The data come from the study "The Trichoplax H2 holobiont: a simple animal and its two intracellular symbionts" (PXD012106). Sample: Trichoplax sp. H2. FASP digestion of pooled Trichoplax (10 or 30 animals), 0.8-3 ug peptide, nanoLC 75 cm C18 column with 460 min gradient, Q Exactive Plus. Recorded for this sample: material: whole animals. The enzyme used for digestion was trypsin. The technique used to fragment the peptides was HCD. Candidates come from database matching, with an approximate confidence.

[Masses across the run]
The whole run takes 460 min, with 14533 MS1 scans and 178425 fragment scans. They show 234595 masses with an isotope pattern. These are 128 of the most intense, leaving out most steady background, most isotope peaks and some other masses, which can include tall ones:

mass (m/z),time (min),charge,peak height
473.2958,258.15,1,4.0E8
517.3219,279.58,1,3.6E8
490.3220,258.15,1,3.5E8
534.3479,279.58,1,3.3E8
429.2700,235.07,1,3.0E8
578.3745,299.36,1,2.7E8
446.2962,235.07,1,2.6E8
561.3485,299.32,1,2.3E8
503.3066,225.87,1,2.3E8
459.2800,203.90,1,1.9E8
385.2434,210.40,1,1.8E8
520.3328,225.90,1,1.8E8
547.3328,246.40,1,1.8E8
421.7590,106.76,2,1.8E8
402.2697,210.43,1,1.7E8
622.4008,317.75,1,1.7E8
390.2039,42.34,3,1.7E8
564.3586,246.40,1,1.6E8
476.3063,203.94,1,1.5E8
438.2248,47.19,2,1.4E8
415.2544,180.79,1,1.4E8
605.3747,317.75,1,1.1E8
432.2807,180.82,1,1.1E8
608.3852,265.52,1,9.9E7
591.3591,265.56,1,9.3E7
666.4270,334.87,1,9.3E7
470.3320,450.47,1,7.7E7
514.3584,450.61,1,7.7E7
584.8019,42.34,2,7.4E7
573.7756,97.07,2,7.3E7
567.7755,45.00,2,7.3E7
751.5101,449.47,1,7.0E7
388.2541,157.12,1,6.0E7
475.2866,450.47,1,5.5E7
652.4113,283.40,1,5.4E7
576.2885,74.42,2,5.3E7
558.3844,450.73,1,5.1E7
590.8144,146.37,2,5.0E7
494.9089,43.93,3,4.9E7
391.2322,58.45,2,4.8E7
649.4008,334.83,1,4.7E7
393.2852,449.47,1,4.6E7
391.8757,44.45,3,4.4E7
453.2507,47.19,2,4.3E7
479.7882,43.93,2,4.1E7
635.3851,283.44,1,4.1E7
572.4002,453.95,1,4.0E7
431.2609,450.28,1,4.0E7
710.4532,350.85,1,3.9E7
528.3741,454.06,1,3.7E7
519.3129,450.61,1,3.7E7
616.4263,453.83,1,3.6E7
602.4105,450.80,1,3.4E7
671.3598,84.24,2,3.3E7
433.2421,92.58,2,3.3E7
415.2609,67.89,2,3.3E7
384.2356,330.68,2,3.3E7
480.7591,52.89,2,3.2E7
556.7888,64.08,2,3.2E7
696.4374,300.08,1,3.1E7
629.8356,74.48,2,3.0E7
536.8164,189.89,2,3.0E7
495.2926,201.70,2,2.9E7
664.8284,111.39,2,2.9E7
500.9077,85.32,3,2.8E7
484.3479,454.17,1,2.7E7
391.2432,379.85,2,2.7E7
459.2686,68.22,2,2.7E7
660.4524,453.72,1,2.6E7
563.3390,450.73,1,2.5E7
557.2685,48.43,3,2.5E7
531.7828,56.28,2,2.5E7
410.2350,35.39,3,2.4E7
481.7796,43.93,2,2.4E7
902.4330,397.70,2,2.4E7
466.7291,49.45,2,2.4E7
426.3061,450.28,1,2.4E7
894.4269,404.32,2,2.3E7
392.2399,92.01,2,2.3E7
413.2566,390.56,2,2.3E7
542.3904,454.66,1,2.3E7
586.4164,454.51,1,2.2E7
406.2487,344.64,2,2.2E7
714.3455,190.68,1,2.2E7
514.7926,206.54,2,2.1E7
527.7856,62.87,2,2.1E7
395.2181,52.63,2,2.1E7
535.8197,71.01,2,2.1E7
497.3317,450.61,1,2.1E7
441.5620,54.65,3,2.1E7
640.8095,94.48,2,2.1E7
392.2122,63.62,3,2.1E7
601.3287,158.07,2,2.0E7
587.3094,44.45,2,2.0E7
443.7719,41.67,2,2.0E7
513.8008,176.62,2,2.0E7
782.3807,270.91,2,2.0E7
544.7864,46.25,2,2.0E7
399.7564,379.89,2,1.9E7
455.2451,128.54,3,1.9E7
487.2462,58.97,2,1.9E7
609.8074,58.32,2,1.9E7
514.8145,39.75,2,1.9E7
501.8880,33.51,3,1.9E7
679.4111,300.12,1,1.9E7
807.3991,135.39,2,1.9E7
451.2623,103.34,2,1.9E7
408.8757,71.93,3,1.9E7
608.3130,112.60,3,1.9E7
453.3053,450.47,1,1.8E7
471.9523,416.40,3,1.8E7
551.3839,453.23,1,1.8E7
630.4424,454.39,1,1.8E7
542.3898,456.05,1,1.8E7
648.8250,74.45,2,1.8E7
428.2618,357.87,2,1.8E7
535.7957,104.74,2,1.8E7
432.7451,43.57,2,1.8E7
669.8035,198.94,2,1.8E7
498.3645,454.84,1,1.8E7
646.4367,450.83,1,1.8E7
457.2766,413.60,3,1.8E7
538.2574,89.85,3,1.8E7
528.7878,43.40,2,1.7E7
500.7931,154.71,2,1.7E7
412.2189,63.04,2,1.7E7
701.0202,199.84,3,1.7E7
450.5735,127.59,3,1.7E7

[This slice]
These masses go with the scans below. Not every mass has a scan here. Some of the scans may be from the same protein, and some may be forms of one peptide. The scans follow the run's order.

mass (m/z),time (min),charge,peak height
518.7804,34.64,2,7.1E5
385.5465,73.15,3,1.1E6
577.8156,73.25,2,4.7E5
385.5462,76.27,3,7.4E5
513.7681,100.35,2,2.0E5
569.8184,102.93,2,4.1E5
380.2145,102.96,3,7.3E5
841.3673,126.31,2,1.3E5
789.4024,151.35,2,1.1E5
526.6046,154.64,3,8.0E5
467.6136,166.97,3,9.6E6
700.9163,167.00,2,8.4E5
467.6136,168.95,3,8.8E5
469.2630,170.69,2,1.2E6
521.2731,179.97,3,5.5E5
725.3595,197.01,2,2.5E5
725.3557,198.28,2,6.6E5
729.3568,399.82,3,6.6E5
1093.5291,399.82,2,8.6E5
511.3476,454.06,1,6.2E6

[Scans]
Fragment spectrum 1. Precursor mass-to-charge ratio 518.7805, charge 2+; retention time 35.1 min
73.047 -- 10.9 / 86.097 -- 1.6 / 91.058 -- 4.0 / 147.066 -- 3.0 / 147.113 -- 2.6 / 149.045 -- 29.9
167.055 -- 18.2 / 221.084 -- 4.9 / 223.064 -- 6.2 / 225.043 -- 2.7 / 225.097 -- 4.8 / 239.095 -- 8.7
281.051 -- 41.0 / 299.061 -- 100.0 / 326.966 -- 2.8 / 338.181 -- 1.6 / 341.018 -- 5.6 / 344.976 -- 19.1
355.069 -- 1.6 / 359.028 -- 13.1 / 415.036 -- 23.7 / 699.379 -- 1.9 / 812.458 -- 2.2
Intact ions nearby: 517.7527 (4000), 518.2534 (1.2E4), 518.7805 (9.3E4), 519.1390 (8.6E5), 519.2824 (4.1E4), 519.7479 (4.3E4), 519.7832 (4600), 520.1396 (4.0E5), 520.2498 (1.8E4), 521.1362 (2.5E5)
Peak annotations: y1 147.113; y7 699.379; y8 812.458; b2 225.097; b3 338.181; Imm-L/I 86.097
Interpretation: SHLHSGSAIK
Confidence in the match: 90%
Source protein: MAGUK p55 subfamily member 2 (TRIADDRAFT_63748, B3RRY4, Trichoplax adhaerens)

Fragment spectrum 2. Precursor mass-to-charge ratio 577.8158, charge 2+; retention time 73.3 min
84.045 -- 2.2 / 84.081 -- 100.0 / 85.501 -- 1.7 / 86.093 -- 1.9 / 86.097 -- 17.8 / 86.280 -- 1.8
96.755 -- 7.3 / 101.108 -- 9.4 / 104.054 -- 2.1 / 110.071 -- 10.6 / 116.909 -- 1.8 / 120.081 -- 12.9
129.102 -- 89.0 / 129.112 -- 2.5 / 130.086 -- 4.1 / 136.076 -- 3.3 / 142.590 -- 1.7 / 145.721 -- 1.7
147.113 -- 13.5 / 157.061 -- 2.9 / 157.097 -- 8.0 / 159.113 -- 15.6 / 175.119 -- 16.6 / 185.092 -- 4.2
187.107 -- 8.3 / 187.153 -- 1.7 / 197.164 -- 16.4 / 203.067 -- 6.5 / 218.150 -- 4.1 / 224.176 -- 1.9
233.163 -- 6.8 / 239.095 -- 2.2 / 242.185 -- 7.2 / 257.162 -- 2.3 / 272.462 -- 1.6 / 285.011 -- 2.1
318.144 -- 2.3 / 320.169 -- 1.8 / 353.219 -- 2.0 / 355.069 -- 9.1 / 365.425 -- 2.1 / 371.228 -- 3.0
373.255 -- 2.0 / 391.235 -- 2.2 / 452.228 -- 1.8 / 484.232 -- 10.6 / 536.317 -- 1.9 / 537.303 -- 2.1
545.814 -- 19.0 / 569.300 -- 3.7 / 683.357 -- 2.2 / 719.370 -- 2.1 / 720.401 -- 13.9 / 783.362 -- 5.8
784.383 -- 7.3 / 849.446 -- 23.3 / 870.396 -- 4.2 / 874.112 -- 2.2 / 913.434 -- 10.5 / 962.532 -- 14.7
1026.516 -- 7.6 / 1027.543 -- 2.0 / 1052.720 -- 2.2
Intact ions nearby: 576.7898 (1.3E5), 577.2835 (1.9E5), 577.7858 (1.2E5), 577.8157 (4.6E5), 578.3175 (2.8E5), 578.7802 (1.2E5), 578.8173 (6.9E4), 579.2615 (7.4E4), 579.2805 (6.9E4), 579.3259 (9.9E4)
Peak annotations: y1 175.119; y3 373.255; y4 536.317; y5 683.357; y7 913.434; b2 242.185; b3 371.228; y2-NH3 257.162; y6-CH4SO 720.401; y7-CH4SO 849.446; y8-CH4SO 962.532; b2-H2O 224.176; b3-H2O 353.219; a1 101.108; parent-CH4SO^2 545.814; parent-NH3^2 569.300; Imm-E-H2O 84.045; Imm-K-NH3 84.081; Imm-L/I 86.097; Imm-M 104.054; Imm-R 129.112; Imm-Y 136.076
Interpretation: KLETM(ox)YVVR
Confidence in the match: 99%
Source protein: MAGUK p55 subfamily member 2 (TRIADDRAFT_63748, B3RRY4, Trichoplax adhaerens)

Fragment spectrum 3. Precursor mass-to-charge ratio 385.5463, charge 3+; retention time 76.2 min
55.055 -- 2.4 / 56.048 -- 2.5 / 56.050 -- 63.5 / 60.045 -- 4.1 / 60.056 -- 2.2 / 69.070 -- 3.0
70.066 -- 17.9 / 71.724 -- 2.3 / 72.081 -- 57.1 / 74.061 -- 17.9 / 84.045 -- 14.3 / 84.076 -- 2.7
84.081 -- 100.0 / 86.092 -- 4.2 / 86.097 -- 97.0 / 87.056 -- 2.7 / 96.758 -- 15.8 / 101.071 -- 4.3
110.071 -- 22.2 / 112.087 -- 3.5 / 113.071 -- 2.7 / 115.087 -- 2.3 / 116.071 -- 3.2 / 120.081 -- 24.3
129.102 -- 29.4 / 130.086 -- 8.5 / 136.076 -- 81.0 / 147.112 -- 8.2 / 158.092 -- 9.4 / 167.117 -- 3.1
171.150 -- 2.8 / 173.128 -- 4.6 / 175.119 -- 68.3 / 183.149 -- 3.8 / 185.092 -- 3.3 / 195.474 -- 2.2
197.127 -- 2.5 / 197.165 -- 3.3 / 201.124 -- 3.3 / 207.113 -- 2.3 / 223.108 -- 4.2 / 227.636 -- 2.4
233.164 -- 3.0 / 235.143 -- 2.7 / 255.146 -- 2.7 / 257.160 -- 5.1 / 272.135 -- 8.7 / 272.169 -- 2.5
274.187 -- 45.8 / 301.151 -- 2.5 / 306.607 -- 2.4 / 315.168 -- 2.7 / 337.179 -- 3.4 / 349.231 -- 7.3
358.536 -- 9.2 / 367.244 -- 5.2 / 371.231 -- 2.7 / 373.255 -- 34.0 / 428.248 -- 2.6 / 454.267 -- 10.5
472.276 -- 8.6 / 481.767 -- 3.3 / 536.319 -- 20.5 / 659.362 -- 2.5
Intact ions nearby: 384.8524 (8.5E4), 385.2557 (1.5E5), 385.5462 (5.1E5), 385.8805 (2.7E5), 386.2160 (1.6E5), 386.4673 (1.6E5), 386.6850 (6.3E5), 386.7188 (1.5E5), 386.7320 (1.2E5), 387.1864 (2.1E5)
Same neutral mass as scan 2, at another charge, but 3 min later. Recurring here: scan 2's b3, y1, y3 and y4.
Peak annotations: y1 175.119; y2 274.187; y3 373.255; y4 536.319; b3 371.231; b4 472.276; y1-NH3 158.092; y2-NH3 257.160; b4-H2O 454.267; b4-H2O^2 227.636; b5-H2O^2 301.151; Imm-V 72.081; Imm-T 74.061; Imm-E-H2O 84.045; Imm-K-NH3 84.081; Imm-L/I 86.097; Imm-R-NH3 112.087; Imm-Y 136.076
Interpretation: KLETM(ox)YVVR
Confidence in the match: 99%
Source protein: MAGUK p55 subfamily member 2 (TRIADDRAFT_63748, B3RRY4, Trichoplax adhaerens)

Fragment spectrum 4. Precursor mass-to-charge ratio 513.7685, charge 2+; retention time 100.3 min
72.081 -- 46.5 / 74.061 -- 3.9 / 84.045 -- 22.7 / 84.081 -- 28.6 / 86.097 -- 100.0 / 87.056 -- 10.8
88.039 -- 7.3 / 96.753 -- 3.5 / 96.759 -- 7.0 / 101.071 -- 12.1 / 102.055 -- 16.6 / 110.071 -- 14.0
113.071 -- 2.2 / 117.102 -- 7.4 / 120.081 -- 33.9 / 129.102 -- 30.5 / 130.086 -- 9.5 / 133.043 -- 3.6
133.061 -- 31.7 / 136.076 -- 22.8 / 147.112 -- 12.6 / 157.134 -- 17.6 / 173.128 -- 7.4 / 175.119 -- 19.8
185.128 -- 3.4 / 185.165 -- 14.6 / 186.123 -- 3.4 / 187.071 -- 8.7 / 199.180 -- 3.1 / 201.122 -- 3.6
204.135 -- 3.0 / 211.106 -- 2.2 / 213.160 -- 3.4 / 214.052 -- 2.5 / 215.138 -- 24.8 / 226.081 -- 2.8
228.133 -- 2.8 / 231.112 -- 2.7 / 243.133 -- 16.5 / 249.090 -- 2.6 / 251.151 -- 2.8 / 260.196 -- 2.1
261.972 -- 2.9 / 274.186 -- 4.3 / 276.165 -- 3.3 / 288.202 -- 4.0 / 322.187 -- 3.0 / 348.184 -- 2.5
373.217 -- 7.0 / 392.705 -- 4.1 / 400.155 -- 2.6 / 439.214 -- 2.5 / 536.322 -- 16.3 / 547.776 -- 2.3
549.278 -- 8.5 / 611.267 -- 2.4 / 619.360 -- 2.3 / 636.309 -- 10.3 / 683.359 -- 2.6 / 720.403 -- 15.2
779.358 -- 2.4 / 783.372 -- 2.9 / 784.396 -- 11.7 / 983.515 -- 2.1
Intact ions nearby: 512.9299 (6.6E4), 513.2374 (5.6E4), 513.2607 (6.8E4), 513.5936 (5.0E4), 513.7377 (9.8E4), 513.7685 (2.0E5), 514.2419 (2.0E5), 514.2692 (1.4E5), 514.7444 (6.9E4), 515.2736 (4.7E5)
Compared with scan 2, this peptide measures about 128.09 Da lighter. The peaks in common include that scan's y1, y4 and y5. Shifted by that mass: scan 2's b3 to 243.133 (b2 here).
Peak annotations: y1 175.119; y2 274.186; y4 536.322; y5 683.359; y6 784.396; y6^2 392.705; b2 243.133; y5-CH4SO 619.360; y6-CH4SO 720.403; a2 215.138; Imm-V 72.081; Imm-T 74.061; Imm-E-H2O 84.045; Imm-L/I 86.097; Imm-E 102.055; Imm-Y 136.076
Interpretation: LETM(ox)YVVR
Confidence in the match: 98%
Source protein: MAGUK p55 subfamily member 2 (TRIADDRAFT_63748, B3RRY4, Trichoplax adhaerens)

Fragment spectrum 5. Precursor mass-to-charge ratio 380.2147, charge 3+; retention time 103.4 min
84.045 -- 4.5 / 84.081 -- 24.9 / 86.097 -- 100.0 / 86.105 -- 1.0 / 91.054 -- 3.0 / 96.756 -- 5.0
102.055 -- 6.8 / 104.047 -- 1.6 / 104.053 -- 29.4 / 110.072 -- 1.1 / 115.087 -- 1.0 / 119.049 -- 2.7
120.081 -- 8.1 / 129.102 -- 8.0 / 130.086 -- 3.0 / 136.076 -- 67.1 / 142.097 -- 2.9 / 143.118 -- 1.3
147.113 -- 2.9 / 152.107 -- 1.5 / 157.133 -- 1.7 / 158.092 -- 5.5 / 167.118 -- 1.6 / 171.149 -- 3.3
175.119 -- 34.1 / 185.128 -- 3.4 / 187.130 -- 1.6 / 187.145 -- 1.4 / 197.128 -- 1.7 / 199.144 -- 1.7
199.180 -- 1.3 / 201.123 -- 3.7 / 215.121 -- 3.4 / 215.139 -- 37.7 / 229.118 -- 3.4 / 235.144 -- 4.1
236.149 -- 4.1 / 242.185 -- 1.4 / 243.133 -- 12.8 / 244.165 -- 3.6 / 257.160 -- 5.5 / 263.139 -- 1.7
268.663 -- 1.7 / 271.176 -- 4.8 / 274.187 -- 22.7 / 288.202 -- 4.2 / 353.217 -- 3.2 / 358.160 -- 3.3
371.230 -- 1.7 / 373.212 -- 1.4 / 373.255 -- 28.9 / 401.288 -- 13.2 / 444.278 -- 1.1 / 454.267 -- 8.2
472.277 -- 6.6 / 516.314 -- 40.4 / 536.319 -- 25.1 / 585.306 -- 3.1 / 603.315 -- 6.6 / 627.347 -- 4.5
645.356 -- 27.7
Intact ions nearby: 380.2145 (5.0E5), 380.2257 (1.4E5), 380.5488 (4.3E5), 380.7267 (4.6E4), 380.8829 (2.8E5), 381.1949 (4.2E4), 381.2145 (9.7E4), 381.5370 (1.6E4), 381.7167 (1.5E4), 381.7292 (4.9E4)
Against scan 2, this peptide measures about 15.99 Da lighter. The peaks in common include scan 2's b2, b3, y1, y3 and y4.
Peak annotations: y1 175.119; y2 274.187; y3 373.255; y3^2 187.130; y4 536.319; y4^2 268.663; b2 242.185; b3 371.230; b4 472.277; b5 603.315; y1-NH3 158.092; y2-NH3 257.160; b3-H2O 353.217; b4-H2O 454.267; b5-H2O 585.306; a4 444.278; int VV-CO 171.149; int VV 199.144; int LE-CO 215.139; int YV-CO 235.144; int LE 243.133; int YV 263.139; Imm-E-H2O 84.045; Imm-K-NH3 84.081; Imm-L/I 86.097; Imm-E 102.055; Imm-M 104.053; Imm-Y 136.076
Interpretation: KLETMYVVR
Confidence in the match: 99%
Source protein: MAGUK p55 subfamily member 2 (TRIADDRAFT_63748, B3RRY4, Trichoplax adhaerens)

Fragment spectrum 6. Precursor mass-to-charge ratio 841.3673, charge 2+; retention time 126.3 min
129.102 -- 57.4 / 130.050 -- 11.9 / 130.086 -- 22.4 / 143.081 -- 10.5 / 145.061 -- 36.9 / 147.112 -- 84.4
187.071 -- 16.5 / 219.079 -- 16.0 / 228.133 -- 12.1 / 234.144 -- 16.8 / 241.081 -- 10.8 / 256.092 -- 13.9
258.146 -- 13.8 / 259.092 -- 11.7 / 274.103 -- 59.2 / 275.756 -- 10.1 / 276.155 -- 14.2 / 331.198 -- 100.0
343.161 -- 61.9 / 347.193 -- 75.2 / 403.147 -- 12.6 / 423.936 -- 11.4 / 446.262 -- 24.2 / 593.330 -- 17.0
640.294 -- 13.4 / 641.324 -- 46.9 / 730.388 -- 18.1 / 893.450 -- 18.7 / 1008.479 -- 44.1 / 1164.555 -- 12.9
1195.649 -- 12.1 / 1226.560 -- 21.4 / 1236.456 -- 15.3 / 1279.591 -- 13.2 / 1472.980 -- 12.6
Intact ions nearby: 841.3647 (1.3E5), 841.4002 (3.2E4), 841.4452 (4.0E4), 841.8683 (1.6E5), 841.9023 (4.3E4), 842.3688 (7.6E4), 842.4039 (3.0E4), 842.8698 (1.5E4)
Peak annotations: y1 147.112; y2 276.155; y3 347.193; y4 446.262; y5 593.330; y6 730.388; y7 893.450; y8 1008.479; y10 1164.555; y11 1279.591; y11^2 640.294; b2 145.061; b3 274.103; b4 403.147; y1-H2O 129.102; y1-NH3 130.086; y2-H2O 258.146; b3-H2O 256.092; int GE 187.071; int EE-H2O 241.081; int EE 259.092
Interpretation: SGEEDGVDYHFVAEK
Confidence in the match: 99%
Source protein: MAGUK p55 subfamily member 2 (TRIADDRAFT_63748, B3RRY4, Trichoplax adhaerens)

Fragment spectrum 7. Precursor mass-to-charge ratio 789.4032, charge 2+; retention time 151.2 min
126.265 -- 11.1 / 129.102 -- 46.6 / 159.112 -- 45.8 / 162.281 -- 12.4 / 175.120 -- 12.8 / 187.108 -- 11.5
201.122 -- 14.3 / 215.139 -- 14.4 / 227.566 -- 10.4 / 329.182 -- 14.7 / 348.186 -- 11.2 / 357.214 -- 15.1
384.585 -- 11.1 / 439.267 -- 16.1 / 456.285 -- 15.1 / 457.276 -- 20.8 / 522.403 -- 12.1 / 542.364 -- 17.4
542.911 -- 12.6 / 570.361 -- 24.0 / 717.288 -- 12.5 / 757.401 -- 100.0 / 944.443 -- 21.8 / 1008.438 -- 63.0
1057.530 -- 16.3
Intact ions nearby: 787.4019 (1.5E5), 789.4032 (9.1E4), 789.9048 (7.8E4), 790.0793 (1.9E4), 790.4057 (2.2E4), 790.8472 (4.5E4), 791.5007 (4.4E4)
Peak annotations: y1 175.120; y8 1008.438; b5 457.276; b6 570.361; y8-CH4SO 944.443; y9-CH4SO 1057.530; b5-H2O 439.267; a6 542.364; parent-CH4SO^2 757.401; int GTGI 329.182
Interpretation: KGTGIIPSPM(ox)FEER
Confidence in the match: 60%
Close rivals: something else (40%)
Source protein: MAGUK p55 subfamily member 2 (TRIADDRAFT_63748, B3RRY4, Trichoplax adhaerens), if the peptide is right

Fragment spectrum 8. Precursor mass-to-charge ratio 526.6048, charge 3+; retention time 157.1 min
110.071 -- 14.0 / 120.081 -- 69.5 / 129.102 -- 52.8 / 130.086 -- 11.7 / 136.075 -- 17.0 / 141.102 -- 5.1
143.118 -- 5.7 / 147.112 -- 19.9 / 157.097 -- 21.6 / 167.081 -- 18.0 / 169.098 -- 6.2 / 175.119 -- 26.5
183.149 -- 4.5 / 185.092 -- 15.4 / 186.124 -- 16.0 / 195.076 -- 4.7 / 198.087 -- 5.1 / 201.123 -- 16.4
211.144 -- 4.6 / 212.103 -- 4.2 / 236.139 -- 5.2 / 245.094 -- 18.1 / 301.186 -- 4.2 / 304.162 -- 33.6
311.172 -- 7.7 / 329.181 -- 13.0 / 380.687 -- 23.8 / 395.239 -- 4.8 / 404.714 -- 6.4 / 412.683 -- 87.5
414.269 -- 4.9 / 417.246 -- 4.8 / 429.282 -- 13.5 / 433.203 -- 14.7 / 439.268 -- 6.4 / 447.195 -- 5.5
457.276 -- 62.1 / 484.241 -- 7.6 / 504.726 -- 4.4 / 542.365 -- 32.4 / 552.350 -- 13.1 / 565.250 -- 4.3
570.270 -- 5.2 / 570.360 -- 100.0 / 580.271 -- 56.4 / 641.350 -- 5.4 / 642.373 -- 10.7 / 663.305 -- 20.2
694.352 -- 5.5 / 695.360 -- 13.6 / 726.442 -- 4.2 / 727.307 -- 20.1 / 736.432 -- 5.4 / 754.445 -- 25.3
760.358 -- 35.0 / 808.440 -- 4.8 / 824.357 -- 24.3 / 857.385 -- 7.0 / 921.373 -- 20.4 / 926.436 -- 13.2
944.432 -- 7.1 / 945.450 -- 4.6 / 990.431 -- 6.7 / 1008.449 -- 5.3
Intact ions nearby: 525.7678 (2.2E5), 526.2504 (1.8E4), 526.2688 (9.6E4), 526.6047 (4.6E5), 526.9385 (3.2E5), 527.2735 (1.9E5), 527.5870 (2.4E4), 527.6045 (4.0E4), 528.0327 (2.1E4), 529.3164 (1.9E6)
Peak annotations: y1 175.119; y2 304.162; y3 433.203; y4 580.271; y5 727.307; y6 824.357; y6^2 412.683; y8 1008.449; y8^2 504.726; b2 186.124; b5 457.276; b6 570.360; b8 754.445; y5-CH4SO 663.305; y6-CH4SO 760.358; y6-CH4SO^2 380.687; y7-H2O^2 447.195; y8-H2O 990.431; b2-NH3 169.098; b5-H2O 439.268; b6-H2O 552.350; b8-H2O 736.432; b9-H2O^2 417.246; a5 429.282; a6 542.365; int PS-CO 157.097; int PS-H2O 167.081; int IP-CO 183.149; int PS 185.092; int IP 211.144; int PM(ox) 245.094; int GTGI 329.181; Imm-F 120.081
Interpretation: KGTGIIPSPM(ox)FEER
Confidence in the match: 99%
Source protein: MAGUK p55 subfamily member 2 (TRIADDRAFT_63748, B3RRY4, Trichoplax adhaerens)

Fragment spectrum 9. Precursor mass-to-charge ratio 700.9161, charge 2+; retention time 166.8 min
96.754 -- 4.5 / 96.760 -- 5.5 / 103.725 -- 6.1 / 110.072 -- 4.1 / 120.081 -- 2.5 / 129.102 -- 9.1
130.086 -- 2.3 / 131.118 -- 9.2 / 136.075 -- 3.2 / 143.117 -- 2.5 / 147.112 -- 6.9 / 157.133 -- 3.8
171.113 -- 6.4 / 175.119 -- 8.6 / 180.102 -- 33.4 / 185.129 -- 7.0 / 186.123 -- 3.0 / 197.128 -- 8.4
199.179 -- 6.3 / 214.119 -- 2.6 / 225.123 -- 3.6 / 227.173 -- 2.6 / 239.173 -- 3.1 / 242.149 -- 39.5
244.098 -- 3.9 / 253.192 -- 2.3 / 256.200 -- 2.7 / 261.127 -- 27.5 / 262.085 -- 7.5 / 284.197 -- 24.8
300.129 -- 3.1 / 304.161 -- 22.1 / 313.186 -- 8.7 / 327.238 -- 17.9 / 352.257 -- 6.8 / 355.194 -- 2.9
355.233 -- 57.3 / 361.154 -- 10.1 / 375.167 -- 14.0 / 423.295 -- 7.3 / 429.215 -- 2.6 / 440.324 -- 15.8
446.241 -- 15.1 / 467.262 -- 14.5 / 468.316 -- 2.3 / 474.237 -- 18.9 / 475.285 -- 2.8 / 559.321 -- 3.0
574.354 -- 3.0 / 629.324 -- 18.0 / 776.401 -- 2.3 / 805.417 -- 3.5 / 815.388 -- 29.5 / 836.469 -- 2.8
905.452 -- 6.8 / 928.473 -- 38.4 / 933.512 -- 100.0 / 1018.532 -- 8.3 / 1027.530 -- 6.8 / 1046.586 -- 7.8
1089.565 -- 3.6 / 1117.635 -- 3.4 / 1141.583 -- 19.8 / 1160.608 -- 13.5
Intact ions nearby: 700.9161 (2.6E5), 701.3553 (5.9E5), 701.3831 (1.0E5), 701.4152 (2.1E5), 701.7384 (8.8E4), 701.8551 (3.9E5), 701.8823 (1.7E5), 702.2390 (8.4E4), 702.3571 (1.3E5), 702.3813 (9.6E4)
Peak annotations: y1 147.112; y7 836.469; y8 933.512; y8^2 467.262; y9 1046.586; y10 1117.635; y10^2 559.321; b2 171.113; b3 284.197; b4 355.233; b5 468.316; y1-H2O 129.102; y1-NH3 130.086; a2 143.117; a3 256.200; a4 327.238; a5 440.324; Imm-Y 136.075
Interpretation: LGIAIPYTTRPAK
Confidence in the match: 99%
Source protein: MAGUK p55 subfamily member 2 (TRIADDRAFT_63748, B3RRY4, Trichoplax adhaerens)
Likely co-fragmented peptide: LQAALESDVNTLK [z=2] - b2 242.149; b3 313.186; y4 475.285; y5 574.354; y8 905.452; y11 1160.608

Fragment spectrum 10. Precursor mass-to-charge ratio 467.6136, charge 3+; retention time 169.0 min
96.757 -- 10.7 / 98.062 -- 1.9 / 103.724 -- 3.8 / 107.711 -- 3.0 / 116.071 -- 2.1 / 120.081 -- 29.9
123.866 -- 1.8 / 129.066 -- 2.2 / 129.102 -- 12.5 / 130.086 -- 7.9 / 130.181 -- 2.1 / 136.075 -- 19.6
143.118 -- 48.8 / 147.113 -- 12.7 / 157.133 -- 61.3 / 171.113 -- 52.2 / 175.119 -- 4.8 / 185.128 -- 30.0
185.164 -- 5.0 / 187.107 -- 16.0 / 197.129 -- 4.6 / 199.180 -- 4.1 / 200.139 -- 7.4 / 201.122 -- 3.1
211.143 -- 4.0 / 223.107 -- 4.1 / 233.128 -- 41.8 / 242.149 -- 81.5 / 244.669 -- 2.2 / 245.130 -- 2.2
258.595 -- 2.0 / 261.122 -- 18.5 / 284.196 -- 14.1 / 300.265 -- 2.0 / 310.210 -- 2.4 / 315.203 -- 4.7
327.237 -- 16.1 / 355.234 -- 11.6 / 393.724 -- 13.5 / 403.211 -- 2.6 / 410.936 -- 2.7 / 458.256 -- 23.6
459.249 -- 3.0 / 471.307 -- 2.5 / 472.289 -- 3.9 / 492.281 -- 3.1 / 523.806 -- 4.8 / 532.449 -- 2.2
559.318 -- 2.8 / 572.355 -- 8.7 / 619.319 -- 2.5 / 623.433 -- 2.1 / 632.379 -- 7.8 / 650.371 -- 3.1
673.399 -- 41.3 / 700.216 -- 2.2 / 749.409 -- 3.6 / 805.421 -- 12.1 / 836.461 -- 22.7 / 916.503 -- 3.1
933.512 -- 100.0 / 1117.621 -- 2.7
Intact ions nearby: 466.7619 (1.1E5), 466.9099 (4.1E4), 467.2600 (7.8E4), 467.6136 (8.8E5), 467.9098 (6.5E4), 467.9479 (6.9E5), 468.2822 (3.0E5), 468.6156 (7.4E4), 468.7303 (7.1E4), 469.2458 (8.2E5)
The same neutral mass as scan 9, at another charge, but 2 min later. The peaks in common include that scan's b2, b3, b4, y1, y7, y8, y10 and y10^2.
Peak annotations: y1 147.113; y3 315.203; y4 471.307; y5 572.355; y6 673.399; y7 836.461; y8 933.512; y9^2 523.806; y10 1117.621; y10^2 559.318; b2 171.113; b3 284.196; b4 355.234; y1-H2O 129.102; y1-NH3 130.086; y2-H2O 200.139; y2-NH3 201.122; y8-H2O^2 458.256; a2 143.118; a4 327.237; int IA-CO 157.133; int IA 185.128; int IP 211.143; int PY-CO 233.128; int GIA 242.149; int PY 261.122; int PYTTR 619.319; Imm-Y 136.075
Interpretation: LGIAIPYTTRPAK
Confidence in the match: 99%
Source protein: MAGUK p55 subfamily member 2 (TRIADDRAFT_63748, B3RRY4, Trichoplax adhaerens)

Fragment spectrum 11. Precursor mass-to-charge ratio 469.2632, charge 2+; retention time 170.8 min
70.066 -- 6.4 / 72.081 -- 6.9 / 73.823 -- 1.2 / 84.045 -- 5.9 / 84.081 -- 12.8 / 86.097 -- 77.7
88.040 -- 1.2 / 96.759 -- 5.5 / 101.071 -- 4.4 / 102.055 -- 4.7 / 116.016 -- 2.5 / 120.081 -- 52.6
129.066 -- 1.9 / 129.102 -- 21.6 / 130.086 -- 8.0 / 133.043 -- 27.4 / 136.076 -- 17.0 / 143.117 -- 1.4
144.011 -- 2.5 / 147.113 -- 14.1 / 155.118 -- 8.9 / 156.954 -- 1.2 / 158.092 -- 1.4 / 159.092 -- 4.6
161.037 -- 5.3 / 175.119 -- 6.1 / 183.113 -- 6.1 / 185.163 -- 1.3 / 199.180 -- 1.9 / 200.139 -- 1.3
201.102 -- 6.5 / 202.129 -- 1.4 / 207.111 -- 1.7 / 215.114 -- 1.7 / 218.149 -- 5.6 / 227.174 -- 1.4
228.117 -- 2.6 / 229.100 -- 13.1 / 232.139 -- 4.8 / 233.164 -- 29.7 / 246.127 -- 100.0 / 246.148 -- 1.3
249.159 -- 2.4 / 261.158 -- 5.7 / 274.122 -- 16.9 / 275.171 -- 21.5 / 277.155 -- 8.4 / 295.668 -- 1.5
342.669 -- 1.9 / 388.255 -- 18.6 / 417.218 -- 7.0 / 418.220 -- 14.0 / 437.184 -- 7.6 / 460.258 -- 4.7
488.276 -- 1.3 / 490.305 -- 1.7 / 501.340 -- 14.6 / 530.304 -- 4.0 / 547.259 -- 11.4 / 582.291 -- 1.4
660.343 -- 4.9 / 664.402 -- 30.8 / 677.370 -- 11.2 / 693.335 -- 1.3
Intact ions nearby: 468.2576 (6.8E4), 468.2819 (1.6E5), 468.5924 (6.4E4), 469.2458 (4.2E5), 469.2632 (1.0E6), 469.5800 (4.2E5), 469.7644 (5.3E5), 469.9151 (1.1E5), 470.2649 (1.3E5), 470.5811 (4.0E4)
Peak annotations: y1 147.113; y2 218.149; y3 275.171; y4 388.255; y5 501.340; y6 664.402; b2 274.122; b3 437.184; y1-H2O 129.102; y1-NH3 130.086; y2-H2O 200.139; a1 133.043; a2 246.127; parent-H2O^2 460.258; int GA-CO 101.071; int GA 129.066; int LL-CO 199.180; int LL 227.174; int LY-CO 249.159; int LY 277.155; Imm-K-NH3 84.081; Imm-L/I 86.097; Imm-Y 136.076
Interpretation: C(cam)LYLLGAK
Confidence in the match: 99%
Source protein: MAGUK p55 subfamily member 2 (TRIADDRAFT_63748, B3RRY4, Trichoplax adhaerens)

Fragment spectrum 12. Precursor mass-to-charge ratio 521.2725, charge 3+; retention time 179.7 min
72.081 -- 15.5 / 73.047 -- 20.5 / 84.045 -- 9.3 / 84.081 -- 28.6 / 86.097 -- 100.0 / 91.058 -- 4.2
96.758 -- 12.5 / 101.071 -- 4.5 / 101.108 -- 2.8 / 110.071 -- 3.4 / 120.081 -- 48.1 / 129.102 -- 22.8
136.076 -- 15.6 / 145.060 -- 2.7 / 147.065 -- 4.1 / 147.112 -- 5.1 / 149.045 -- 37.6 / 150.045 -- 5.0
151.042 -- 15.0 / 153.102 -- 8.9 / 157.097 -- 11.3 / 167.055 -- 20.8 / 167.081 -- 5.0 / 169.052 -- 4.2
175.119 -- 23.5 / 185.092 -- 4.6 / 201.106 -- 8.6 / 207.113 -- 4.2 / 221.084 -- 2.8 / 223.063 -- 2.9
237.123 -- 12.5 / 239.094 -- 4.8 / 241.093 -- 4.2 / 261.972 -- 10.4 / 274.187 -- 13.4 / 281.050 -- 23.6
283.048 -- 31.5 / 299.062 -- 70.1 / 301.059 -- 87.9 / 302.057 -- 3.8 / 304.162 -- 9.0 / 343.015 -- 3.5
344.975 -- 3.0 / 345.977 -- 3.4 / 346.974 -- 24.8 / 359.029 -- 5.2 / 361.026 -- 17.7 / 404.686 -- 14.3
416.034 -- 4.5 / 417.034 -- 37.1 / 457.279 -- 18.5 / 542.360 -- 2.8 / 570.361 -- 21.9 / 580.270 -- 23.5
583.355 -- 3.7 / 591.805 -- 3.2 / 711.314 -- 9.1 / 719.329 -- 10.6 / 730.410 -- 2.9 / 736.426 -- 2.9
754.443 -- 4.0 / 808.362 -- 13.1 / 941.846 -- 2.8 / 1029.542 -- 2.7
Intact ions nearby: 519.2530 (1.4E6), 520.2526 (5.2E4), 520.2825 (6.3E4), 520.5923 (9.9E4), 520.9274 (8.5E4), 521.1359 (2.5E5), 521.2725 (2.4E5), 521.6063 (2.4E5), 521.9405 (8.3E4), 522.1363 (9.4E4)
Compared with scan 8, this peptide measures about 16.00 Da lighter. Shared peaks include scan 8's b5, b6, b8, y1, y2 and y4. Shifted by that mass, divided by the ion's charge: scan 8's y5 to 711.314, y6 to 808.362, y6^2 to 404.686.
Peak annotations: y1 175.119; y2 304.162; y4 580.270; y5 711.314; y6 808.362; y6^2 404.686; b5 457.279; b6 570.361; b8 754.443; b8-H2O 736.426; a1 101.108; Imm-E-H2O 84.045; Imm-K-NH3 84.081; Imm-L/I 86.097; Imm-F 120.081
Interpretation: KGTGIIPSPMFEER
Confidence in the match: 99%
Source protein: MAGUK p55 subfamily member 2 (TRIADDRAFT_63748, B3RRY4, Trichoplax adhaerens)

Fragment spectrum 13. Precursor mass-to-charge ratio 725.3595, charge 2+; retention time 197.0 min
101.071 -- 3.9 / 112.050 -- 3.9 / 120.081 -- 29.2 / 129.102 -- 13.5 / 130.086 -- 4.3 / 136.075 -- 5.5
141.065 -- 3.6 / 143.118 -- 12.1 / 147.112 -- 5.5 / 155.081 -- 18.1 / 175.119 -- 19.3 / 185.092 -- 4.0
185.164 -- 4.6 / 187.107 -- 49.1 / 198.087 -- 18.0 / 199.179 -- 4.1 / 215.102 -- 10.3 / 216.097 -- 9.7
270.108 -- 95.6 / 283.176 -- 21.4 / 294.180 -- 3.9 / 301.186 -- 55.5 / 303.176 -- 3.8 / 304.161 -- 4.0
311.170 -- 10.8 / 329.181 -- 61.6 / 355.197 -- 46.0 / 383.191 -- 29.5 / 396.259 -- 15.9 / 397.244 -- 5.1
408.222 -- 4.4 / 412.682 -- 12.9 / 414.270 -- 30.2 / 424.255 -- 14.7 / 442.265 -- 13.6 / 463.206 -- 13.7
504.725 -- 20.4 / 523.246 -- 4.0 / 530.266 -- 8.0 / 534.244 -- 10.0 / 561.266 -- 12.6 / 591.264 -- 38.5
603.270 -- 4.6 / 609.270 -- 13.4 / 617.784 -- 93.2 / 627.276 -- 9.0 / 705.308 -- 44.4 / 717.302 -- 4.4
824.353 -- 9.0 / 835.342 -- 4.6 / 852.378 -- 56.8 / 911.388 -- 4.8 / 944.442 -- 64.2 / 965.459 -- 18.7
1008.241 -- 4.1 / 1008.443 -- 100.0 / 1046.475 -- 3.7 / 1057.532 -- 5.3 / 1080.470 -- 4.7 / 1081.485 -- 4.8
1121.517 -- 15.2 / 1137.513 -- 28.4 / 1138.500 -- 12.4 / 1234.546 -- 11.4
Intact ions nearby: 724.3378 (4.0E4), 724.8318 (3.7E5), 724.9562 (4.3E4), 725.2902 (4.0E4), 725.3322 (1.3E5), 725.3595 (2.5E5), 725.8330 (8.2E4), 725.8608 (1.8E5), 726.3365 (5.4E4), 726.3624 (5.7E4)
Compared with scan 8, the neutral mass is about 128.09 Da lighter. Recurring here: scan 8's y1, y2, y6, y6^2, y8 and y8^2. Shifted by that mass: that scan's b5 to 329.181 (b4 here), b6 to 442.265 (b5 here).
Peak annotations: y1 175.119; y2 304.161; y6 824.353; y6^2 412.682; y7 911.388; y8 1008.443; y8^2 504.725; y9 1121.517; y9^2 561.266; b3 216.097; b4 329.181; b5 442.265; y8-CH4SO 944.442; y9-CH4SO 1057.532; b2-H2O 141.065; b3-H2O 198.087; b4-H2O 311.170; b5-H2O 424.255; a4 301.186; a5 414.270; Imm-F 120.081
Interpretation: GTGIIPSPM(ox)FEER
Confidence in the match: 90%
Source protein: MAGUK p55 subfamily member 2 (TRIADDRAFT_63748, B3RRY4, Trichoplax adhaerens)
Likely co-fragmented peptide: DVPGDIFNGAC(cam)QR [z=2] - b2 215.102; y2 303.176; y3 463.206; y4 534.244; y5 591.264; y6 705.308; y7 852.378; y8 965.459; y10 1137.513

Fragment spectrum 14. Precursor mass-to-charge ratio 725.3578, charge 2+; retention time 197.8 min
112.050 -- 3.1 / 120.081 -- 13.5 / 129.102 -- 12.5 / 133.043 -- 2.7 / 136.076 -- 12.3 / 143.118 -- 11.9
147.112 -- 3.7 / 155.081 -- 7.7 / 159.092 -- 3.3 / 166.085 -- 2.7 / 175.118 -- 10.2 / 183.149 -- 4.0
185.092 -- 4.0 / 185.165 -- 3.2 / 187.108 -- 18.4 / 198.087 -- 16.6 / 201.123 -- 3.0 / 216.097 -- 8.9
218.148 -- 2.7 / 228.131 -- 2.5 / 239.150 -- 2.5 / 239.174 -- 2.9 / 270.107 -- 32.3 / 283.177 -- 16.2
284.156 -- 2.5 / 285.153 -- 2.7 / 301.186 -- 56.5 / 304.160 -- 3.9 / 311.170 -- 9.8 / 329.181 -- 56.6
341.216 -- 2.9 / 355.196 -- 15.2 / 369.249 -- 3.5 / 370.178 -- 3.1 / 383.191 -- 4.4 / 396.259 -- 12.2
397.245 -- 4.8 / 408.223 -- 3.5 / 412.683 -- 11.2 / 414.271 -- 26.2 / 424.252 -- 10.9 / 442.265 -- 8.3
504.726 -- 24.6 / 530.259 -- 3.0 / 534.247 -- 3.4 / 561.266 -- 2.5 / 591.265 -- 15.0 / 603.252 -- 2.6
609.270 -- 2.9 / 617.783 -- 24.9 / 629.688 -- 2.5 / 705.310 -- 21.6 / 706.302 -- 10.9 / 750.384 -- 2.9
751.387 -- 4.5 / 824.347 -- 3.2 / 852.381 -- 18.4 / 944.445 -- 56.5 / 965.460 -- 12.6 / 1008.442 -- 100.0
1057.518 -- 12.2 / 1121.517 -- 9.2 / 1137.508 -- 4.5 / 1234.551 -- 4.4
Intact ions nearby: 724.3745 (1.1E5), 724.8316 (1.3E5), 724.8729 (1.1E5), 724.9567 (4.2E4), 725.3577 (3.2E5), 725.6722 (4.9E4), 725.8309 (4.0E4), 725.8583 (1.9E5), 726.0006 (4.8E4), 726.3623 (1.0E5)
Same precursor as scan 13. The peaks in common include scan 13's b5, y1, y2, y6^2, y8, y8^2, y9 and y9^2.
Peak annotations: y1 175.118; y2 304.160; y6^2 412.683; y8 1008.442; y8^2 504.726; y9 1121.517; y9^2 561.266; b3 216.097; b4 329.181; b5 442.265; y8-CH4SO 944.445; b3-H2O 198.087; b4-H2O 311.170; b5-H2O 424.252; a4 301.186; a5 414.271; Imm-F 120.081
Interpretation: GTGIIPSPM(ox)FEER
Confidence in the match: 99%
Source protein: MAGUK p55 subfamily member 2 (TRIADDRAFT_63748, B3RRY4, Trichoplax adhaerens)
Likely co-fragmented peptide: DVPGDIFNGAC(cam)QR [z=2] - y4 534.247; y5 591.265; y6 705.310; y7 852.381; y8 965.460; y10 1137.508; y11 1234.551

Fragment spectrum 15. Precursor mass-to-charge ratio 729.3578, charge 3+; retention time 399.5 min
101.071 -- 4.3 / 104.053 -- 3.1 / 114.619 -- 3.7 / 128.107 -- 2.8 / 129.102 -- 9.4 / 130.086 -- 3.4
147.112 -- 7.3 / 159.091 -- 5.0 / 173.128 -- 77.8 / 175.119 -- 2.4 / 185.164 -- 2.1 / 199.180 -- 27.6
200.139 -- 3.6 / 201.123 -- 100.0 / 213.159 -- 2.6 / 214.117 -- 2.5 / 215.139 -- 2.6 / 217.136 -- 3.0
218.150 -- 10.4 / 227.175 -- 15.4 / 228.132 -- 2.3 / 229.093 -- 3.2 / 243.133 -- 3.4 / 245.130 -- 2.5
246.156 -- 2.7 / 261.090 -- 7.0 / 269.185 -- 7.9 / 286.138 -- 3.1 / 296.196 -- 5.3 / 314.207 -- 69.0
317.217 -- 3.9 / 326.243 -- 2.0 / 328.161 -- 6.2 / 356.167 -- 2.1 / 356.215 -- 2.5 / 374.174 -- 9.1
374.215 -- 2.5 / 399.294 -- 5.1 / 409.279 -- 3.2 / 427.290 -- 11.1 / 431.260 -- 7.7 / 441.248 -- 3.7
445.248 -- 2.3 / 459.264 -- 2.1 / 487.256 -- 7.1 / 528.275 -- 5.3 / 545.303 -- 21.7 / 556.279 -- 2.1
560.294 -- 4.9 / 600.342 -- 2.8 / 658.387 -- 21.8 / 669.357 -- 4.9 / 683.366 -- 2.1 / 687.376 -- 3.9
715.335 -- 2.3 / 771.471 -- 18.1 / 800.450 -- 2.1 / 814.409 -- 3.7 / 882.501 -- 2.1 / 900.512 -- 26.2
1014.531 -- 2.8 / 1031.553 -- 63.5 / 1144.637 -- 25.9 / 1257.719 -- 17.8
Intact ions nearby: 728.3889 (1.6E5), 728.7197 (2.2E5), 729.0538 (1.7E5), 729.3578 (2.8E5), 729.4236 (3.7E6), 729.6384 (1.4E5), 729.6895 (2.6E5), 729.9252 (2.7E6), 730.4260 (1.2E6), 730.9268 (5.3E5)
Peak annotations: y1 175.119; y2 246.156; y3 374.215; y4 560.294; b3 286.138; Imm-Q 101.071; Imm-W 159.091
Interpretation: GDILEIVNLDDENWWQAR
Confidence in the match: 90%
Source protein: MAGUK p55 subfamily member 2 (TRIADDRAFT_63748, B3RRY4, Trichoplax adhaerens)

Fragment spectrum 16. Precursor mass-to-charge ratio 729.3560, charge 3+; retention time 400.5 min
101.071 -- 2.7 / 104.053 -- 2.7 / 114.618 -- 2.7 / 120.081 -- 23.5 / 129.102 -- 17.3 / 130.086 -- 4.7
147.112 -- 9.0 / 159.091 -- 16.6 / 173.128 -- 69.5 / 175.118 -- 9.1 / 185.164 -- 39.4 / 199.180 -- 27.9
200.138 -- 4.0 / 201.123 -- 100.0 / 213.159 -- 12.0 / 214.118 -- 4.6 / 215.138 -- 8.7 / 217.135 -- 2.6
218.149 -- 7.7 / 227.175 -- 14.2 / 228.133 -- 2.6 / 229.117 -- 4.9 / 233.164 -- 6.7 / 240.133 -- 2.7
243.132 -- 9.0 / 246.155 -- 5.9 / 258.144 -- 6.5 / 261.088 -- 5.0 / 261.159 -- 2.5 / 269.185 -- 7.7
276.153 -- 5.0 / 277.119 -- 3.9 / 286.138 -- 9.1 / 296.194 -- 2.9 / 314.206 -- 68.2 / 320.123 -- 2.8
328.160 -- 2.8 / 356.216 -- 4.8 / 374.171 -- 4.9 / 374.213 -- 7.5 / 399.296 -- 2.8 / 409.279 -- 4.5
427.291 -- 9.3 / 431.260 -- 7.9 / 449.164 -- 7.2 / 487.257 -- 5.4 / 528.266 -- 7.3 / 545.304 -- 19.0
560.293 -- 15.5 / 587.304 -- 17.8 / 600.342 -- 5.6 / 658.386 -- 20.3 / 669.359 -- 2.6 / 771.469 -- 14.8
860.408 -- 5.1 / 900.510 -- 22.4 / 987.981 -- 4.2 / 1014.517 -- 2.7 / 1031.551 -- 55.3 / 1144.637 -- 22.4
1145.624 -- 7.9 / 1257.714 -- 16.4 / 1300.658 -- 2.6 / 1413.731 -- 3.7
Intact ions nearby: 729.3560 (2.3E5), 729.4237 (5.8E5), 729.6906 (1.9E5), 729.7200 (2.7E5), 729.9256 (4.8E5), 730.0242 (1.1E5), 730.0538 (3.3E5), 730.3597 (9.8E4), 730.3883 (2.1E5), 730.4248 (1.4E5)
Same precursor as scan 15. The peaks in common include scan 15's b3, y1, y2, y3 and y4.
Peak annotations: y1 175.118; y2 246.155; y3 374.213; y4 560.293; y6 860.408; b3 286.138; b5 528.266; a3 258.144; Imm-Q 101.071; Imm-W 159.091
Interpretation: GDILEIVNLDDENWWQAR
Confidence in the match: 90%
Source protein: MAGUK p55 subfamily member 2 (TRIADDRAFT_63748, B3RRY4, Trichoplax adhaerens)

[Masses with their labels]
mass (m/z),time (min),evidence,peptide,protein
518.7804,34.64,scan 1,SHLHSGSAIK,MAGUK p55 subfamily member 2 (B3RRY4)
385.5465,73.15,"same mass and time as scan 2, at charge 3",KLETM(ox)YVVR,MAGUK p55 subfamily member 2 (B3RRY4)
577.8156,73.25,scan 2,KLETM(ox)YVVR,MAGUK p55 subfamily member 2 (B3RRY4)
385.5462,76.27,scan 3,KLETM(ox)YVVR,MAGUK p55 subfamily member 2 (B3RRY4)
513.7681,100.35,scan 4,LETM(ox)YVVR,MAGUK p55 subfamily member 2 (B3RRY4)
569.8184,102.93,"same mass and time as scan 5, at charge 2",KLETMYVVR,MAGUK p55 subfamily member 2 (B3RRY4)
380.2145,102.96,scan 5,KLETMYVVR,MAGUK p55 subfamily member 2 (B3RRY4)
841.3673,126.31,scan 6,SGEEDGVDYHFVAEK,MAGUK p55 subfamily member 2 (B3RRY4)
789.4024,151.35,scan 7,KGTGIIPSPM(ox)FEER (uncertain),"MAGUK p55 subfamily member 2 (B3RRY4), if the peptide is right"
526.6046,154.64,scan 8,KGTGIIPSPM(ox)FEER,MAGUK p55 subfamily member 2 (B3RRY4)
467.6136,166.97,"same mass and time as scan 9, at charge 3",LGIAIPYTTRPAK,MAGUK p55 subfamily member 2 (B3RRY4)
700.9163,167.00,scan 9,LGIAIPYTTRPAK,MAGUK p55 subfamily member 2 (B3RRY4)
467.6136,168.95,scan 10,LGIAIPYTTRPAK,MAGUK p55 subfamily member 2 (B3RRY4)
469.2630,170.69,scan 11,C(cam)LYLLGAK,MAGUK p55 subfamily member 2 (B3RRY4)
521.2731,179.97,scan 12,KGTGIIPSPMFEER,MAGUK p55 subfamily member 2 (B3RRY4)
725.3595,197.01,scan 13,GTGIIPSPM(ox)FEER,MAGUK p55 subfamily member 2 (B3RRY4)
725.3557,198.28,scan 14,GTGIIPSPM(ox)FEER,MAGUK p55 subfamily member 2 (B3RRY4)
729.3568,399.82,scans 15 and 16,GDILEIVNLDDENWWQAR,MAGUK p55 subfamily member 2 (B3RRY4)
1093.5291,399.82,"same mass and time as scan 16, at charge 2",GDILEIVNLDDENWWQAR,MAGUK p55 subfamily member 2 (B3RRY4)
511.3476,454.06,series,"probably an ethoxylated polymer, in a series 44.026 Da apart in neutral mass",-

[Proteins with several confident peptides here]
- Scans 1, 2, 3, 4, 5, 6, 8, 9, 10, 11, 12, 13, 14, 15 and 16: 9 peptides of MAGUK p55 subfamily member 2 (TRIADDRAFT_63748, B3RRY4, Trichoplax adhaerens). These scans cover residues 269-286, 291-304, 307-316, 331-339, 365-372 and 391-418 of its 557 residues. Scan 7 may belong here too.